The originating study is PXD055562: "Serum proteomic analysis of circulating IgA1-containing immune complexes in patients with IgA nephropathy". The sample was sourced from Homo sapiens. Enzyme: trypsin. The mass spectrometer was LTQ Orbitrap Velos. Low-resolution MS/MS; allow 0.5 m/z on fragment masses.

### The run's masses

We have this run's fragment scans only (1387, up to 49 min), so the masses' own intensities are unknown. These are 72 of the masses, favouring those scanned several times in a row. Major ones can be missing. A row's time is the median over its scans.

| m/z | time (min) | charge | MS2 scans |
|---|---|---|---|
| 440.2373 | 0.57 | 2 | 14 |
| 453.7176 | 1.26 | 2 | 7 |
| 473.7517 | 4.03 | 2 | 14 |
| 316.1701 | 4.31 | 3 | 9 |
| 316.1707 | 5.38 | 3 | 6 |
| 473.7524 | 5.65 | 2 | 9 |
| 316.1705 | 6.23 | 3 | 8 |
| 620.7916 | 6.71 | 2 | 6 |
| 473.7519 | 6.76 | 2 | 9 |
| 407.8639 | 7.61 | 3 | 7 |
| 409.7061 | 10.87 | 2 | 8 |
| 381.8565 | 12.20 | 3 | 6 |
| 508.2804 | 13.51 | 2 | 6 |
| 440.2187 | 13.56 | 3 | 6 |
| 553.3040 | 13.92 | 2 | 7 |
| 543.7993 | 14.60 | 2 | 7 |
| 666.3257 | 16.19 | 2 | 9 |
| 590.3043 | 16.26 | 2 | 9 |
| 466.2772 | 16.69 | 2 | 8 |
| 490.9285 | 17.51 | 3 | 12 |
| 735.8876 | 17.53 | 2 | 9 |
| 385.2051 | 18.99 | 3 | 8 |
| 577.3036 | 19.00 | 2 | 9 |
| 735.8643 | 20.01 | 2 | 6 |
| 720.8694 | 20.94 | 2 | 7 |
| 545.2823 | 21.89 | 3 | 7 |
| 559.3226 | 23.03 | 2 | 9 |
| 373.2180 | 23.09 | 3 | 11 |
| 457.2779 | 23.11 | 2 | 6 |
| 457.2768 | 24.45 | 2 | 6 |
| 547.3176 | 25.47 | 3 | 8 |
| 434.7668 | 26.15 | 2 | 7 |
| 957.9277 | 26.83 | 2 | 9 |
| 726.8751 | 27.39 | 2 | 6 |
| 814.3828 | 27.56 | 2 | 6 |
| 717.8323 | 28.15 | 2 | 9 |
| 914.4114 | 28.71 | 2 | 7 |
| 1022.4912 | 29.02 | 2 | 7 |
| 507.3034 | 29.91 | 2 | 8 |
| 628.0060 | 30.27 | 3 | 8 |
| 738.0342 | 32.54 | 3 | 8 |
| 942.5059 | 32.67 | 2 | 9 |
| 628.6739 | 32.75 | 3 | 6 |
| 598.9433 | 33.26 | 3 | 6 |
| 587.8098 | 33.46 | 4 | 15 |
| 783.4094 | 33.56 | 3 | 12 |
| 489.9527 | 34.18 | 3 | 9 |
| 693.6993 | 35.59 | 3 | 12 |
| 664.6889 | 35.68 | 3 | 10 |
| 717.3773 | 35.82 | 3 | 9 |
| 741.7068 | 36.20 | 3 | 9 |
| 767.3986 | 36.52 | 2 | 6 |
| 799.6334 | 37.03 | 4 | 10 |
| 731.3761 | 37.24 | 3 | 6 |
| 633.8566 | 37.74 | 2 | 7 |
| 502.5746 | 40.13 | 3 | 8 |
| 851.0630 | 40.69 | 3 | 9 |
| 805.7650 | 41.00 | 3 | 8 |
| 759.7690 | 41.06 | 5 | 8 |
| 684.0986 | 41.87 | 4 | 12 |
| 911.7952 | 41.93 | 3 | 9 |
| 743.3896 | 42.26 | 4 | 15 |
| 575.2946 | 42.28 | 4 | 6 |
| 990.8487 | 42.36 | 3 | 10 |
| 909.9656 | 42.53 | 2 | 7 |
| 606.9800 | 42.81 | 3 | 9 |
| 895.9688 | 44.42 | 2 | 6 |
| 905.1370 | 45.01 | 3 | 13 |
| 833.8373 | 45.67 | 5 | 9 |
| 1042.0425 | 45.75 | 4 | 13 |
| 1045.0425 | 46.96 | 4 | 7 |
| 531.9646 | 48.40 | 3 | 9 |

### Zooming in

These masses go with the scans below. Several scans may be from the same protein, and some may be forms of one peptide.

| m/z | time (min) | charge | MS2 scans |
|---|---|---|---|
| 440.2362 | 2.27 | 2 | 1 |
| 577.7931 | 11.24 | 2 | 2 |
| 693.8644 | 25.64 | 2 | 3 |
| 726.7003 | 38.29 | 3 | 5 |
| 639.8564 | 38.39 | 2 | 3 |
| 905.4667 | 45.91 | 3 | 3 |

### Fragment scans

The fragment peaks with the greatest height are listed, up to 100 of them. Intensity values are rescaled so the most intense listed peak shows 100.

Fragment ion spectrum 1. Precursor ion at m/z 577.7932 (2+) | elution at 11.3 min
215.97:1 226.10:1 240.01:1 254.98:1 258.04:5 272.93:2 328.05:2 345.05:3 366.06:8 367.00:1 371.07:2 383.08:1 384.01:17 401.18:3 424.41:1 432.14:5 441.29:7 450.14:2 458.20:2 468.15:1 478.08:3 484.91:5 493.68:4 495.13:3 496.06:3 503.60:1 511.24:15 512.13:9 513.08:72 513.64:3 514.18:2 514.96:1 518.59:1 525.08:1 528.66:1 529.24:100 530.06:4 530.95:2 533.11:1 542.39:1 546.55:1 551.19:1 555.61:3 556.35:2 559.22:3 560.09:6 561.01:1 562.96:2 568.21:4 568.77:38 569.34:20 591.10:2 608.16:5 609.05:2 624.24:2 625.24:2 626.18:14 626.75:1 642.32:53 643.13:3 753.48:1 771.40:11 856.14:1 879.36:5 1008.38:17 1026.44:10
Top candidate: EGSASPPEKPR
Probability correct: 0.95
Lower-ranked matches: none found
From: Proton-coupled folate transporter (SLC46A1, Q96NT5)
Labelled peaks: y4 = 529.24, y8^2 = 441.29, y9^2 = 484.91, y10^2 = 513.08, b4 = 345.05, b5 = 432.14, b7 = 626.18, y10-NH3 = 1008.38, y4-H2O or b6-H2O = 511.24, prec-H2O^2 = 568.77, y4 isotope = 530.06

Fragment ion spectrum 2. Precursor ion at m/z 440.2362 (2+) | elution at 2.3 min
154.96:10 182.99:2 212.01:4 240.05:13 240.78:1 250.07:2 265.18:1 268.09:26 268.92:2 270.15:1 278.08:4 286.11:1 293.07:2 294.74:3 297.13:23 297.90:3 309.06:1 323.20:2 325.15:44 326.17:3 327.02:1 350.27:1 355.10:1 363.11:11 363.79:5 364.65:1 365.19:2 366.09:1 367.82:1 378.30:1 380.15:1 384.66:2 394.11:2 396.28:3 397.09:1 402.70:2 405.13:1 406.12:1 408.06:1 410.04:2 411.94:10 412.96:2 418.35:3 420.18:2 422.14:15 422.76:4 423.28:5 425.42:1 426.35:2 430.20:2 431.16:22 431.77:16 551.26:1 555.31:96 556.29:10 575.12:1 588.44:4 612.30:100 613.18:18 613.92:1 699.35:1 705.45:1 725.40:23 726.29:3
Top candidate: GPIGPEGPR
Probability correct: 0.98
Lower-ranked matches: none found
From: Collagen alpha-1(XXI) chain (COL21A1, Q96P44)
Labelled peaks: y5 = 555.31, y5^2 = 278.08, y6 = 612.30, y7 = 725.40, y7^2 = 363.11, y8^2 = 411.94, b2 = 154.96, b3 = 268.09, b4 = 325.15, b5 = 422.14, y8-H2O^2 = 402.70, a3 = 240.05, a4 = 297.13, prec-H2O^2 = 431.16, y5 isotope = 556.29, y6 isotope = 613.18, y7 isotope = 726.29

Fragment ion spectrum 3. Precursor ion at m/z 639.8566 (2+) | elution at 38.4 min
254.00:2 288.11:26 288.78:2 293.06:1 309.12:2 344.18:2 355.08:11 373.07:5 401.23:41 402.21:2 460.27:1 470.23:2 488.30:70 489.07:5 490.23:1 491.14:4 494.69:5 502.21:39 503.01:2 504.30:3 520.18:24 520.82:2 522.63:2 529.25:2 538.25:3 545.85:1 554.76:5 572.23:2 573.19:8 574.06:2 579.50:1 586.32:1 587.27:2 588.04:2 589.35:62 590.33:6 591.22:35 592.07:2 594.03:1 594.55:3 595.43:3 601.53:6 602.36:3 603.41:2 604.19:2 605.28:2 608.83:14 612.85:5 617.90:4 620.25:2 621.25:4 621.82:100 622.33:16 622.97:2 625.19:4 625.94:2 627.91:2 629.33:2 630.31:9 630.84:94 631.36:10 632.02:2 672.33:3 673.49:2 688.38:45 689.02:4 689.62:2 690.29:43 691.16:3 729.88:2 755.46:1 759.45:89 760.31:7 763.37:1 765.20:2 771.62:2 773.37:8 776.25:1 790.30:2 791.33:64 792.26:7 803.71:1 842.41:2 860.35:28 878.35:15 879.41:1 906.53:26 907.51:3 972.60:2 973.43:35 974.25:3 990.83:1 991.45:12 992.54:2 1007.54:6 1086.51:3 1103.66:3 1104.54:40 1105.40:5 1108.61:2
Top candidate: LKEEYQSLIR
Probability correct: 0.45
Lower-ranked matches: FPAGPPSHSLLR 0.10; anything else 0.45
Labelled peaks (best match): y2 = 288.11, y3 = 401.23, y4 = 488.30, b6 = 791.33, b7 = 878.35, b8 = 991.45, b9 = 1104.54, b6-H2O = 773.37, b7-H2O = 860.35, b8-H2O = 973.43, b9-H2O = 1086.51, prec-H2O^2 = 630.84, y3 isotope = 402.21, b6 isotope = 792.26, b7 isotope = 879.41, b8-H2O isotope = 974.25, b8 isotope = 992.54, b9 isotope = 1105.40

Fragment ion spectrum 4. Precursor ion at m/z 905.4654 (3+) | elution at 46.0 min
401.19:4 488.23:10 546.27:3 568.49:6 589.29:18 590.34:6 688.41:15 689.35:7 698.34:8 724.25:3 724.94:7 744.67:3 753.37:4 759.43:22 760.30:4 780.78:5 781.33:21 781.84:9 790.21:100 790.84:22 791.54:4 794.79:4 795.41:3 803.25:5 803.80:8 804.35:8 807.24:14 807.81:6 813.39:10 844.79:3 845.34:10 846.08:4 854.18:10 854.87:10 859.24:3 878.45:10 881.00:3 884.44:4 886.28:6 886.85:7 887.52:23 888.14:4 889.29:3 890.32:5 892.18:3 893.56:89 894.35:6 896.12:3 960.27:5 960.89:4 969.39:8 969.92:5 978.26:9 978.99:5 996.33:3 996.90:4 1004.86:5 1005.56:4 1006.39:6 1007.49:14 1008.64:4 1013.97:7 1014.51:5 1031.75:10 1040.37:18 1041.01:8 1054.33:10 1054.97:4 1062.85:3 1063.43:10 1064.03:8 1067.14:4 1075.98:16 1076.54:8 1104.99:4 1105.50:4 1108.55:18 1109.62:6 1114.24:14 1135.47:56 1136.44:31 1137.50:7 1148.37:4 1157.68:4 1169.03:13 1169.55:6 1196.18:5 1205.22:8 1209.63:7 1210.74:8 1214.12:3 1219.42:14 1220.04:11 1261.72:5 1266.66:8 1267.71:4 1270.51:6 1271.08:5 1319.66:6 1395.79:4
Top candidate: YLTWASRQEPSQ[Deamidated]GTTTFAVTSILR
Probability correct: 0.95
Lower-ranked matches: none found
From: Immunoglobulin heavy constant alpha 1 (IGHA1, P01876)
Labelled peaks: y3 = 401.19, y4 = 488.23, y5 = 589.29, y6 = 688.41, y7 = 759.43, y9 = 1007.49, y10 = 1108.55, y11 = 1209.63, y12 = 1266.66, y13^2 = 698.34, y15^2 = 790.21, y18^2 = 996.90, y19^2 = 1040.37, y20^2 = 1075.98, y21^2 = 1169.03, y22^2 = 1219.42, y22^3 = 813.39, b7 = 878.45, b8 = 1006.39, b9 = 1135.47, b11 = 1319.66, b13^2 = 753.37, b14^2 = 804.35, b17^2 = 978.26, b18^2 = 1013.97, b19^2 = 1063.43, b20^2 = 1114.24, b22^2 = 1214.12, y15-H2O^2 = 781.33, b17-H2O^2 = 969.39, b15-H2O^2 or y23-H2O^3 = 845.34, y16^2 or b15^2 = 854.87, y5 isotope = 590.34, y7 isotope = 760.30, y9 isotope = 1008.64, y10 isotope = 1109.62, b9 isotope = 1136.44, y12 isotope = 1267.71

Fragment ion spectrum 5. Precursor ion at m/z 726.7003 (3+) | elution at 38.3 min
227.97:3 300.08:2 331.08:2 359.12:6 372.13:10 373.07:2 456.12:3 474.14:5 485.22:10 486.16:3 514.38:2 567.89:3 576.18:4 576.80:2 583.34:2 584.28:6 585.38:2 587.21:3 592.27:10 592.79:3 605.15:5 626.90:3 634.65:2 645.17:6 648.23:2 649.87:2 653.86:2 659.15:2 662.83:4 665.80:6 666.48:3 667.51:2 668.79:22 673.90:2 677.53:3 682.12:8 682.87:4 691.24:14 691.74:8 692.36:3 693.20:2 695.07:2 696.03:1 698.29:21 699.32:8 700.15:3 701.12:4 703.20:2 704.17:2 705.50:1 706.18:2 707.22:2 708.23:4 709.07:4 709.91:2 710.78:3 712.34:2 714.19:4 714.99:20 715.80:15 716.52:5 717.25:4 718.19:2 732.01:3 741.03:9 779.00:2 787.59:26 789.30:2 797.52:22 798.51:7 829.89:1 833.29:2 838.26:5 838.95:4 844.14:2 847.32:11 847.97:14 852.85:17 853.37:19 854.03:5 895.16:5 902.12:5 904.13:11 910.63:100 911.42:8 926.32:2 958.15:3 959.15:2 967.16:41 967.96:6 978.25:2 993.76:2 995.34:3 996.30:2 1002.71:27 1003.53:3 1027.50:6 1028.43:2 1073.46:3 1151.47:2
Top candidate: SSALDMENFRTEVNVLPGAK
Probability correct: 0.99
Lower-ranked matches: none found
From: Inter-alpha-trypsin inhibitor heavy chain H2 (ITIH2, P19823)
Labelled peaks: y4 = 372.13, y5 = 485.22, y6 = 584.28, y7 = 698.29, y8 = 797.52, y10 = 1027.50, y10^2 = 514.38, y11^2 = 592.27, y12^2 = 665.80, y14^2 = 787.59, y15^2 = 853.37, y16^2 = 910.63, y17^2 = 967.16, y18^2 = 1002.71, y18^3 = 668.79, b4 = 359.12, b5 = 474.14, b6 = 605.15, b9 = 995.34, b10 = 1151.47, b10^2 = 576.18, b11^2 = 626.90, b12^2 = 691.24, b13^2 = 741.03, b15^2 = 847.32, b16^2 = 904.13, b3-H2O = 227.97, b5-H2O = 456.12, b6-H2O = 587.21, y4 isotope = 373.07, y5 isotope = 486.16, y6 isotope = 585.38, y7 isotope = 699.32, y8 isotope = 798.51, b9 isotope = 996.30, y10 isotope = 1028.43

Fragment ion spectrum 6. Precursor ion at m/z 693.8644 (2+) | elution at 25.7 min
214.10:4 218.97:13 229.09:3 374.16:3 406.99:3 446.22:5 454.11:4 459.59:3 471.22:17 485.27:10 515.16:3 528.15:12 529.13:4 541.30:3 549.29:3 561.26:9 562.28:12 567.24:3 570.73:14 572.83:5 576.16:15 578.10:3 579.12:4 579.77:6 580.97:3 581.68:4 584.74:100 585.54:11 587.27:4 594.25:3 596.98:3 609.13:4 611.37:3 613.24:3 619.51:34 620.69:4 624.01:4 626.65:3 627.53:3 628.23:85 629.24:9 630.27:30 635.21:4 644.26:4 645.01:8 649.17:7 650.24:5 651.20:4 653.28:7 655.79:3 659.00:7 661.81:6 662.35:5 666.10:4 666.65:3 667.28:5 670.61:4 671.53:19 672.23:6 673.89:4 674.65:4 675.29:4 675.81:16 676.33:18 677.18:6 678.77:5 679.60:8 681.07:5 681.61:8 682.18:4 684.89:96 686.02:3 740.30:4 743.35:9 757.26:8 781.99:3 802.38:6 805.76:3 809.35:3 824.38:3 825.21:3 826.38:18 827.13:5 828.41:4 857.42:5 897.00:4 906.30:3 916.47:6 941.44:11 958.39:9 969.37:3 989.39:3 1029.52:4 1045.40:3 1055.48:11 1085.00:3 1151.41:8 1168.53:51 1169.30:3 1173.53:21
Top candidate: NVKENIQDNISL
Probability correct: 0.99
Lower-ranked matches: none found
From: Inter-alpha-trypsin inhibitor heavy chain H2 (ITIH2, P19823)
Labelled peaks: y2 = 218.97, y4 = 446.22, y5 = 561.26, y7 = 802.38, y8 = 916.47, y9 = 1045.40, y10 = 1173.53, b2 = 214.10, b4 = 471.22, b7 = 826.38, b8 = 941.44, b9 = 1055.48, b9^2 = 528.15, b10 = 1168.53, b10^2 = 584.74, b11^2 = 628.23, b4-NH3 = 454.11, b5-H2O = 567.24, b7-NH3 = 809.35, b11-H2O^2 = 619.51, prec-H2O^2 = 684.89

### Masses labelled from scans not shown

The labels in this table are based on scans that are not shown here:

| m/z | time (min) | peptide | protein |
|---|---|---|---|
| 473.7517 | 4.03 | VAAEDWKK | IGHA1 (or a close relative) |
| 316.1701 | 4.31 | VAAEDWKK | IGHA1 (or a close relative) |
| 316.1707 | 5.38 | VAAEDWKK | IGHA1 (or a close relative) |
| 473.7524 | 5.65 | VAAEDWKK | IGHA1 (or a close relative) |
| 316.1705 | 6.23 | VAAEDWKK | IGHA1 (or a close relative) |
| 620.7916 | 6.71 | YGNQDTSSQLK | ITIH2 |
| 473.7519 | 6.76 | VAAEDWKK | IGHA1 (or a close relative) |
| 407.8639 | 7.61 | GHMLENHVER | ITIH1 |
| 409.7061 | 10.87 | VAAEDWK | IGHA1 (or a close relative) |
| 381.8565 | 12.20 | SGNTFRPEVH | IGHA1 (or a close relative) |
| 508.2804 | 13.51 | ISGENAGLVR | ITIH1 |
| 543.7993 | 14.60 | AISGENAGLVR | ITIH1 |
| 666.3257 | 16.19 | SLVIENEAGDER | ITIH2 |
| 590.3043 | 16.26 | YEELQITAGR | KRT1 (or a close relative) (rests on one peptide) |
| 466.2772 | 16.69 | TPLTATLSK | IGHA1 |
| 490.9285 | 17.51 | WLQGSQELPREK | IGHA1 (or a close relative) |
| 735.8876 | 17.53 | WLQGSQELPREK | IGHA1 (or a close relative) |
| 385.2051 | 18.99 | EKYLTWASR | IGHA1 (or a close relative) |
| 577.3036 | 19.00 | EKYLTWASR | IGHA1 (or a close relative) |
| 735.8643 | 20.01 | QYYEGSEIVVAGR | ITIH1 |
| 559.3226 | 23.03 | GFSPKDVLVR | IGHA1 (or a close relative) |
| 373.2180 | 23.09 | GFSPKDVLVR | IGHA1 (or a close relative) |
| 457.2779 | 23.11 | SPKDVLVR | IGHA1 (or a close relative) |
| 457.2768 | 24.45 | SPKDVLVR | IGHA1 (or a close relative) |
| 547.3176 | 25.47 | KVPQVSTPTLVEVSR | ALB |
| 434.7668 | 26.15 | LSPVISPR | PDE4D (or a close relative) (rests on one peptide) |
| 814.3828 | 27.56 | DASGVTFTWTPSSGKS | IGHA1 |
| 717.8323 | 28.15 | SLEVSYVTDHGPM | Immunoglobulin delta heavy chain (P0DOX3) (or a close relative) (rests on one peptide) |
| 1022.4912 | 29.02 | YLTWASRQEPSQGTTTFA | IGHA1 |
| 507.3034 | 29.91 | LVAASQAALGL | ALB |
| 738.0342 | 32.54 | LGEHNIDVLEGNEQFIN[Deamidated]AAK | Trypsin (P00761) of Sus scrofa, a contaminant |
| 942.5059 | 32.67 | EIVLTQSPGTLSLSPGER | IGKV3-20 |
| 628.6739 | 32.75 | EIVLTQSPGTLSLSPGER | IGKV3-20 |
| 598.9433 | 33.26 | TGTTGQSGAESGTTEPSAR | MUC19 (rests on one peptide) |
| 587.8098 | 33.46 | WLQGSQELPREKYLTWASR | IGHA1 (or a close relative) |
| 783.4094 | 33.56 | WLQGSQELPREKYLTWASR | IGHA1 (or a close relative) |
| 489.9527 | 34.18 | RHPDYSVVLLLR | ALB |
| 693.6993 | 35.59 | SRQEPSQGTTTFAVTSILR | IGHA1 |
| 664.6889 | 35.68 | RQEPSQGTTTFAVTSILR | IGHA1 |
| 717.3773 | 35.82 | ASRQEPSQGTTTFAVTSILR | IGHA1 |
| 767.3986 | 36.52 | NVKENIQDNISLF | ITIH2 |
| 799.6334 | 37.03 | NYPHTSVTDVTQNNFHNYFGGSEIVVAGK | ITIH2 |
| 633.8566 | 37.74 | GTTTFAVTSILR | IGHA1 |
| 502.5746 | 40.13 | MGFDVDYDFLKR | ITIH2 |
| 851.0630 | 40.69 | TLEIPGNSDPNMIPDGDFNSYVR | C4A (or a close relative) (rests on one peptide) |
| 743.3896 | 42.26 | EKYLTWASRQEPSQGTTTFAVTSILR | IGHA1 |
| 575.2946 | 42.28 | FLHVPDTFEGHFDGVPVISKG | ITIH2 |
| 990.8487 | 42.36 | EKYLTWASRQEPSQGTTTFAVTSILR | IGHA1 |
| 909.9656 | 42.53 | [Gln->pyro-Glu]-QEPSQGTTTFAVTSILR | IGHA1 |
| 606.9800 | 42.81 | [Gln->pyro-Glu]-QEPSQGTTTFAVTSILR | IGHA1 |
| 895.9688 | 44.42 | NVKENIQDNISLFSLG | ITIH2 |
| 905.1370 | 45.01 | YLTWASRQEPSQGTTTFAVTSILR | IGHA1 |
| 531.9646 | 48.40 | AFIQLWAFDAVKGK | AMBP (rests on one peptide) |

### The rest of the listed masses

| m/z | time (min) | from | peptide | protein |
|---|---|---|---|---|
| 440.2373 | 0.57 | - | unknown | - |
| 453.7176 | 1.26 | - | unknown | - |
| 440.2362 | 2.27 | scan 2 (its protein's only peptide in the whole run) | GPIGPEGPR | COL21A1 (rests on one peptide) |
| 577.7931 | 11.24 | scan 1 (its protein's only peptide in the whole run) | EGSASPPEKPR | SLC46A1 (rests on one peptide) |
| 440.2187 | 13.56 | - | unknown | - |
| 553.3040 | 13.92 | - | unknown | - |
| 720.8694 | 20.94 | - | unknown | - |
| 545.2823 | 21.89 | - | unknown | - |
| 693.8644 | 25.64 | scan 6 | NVKENIQDNISL | ITIH2 |
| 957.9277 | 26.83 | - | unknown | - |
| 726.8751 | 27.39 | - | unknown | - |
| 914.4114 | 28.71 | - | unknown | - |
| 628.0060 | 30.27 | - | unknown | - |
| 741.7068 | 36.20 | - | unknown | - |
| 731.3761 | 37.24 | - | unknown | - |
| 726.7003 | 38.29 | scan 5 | SSALDMENFRTEVNVLPGAK | ITIH2 |
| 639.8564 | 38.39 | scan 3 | LKEEYQSLIR (only a guess) | - |
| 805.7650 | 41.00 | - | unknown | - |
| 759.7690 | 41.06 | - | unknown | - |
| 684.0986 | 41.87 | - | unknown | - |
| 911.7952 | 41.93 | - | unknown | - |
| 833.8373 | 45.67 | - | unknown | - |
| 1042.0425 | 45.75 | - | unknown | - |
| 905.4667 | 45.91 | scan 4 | YLTWASRQEPSQ[Deamidated]GTTTFAVTSILR | IGHA1 |
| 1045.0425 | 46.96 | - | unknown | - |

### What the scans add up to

- Scans 5 and 6: 2 peptides of Inter-alpha-trypsin inhibitor heavy chain H2 (ITIH2, P19823). These scans cover residues 157-176 and 437-448 of its 946 residues.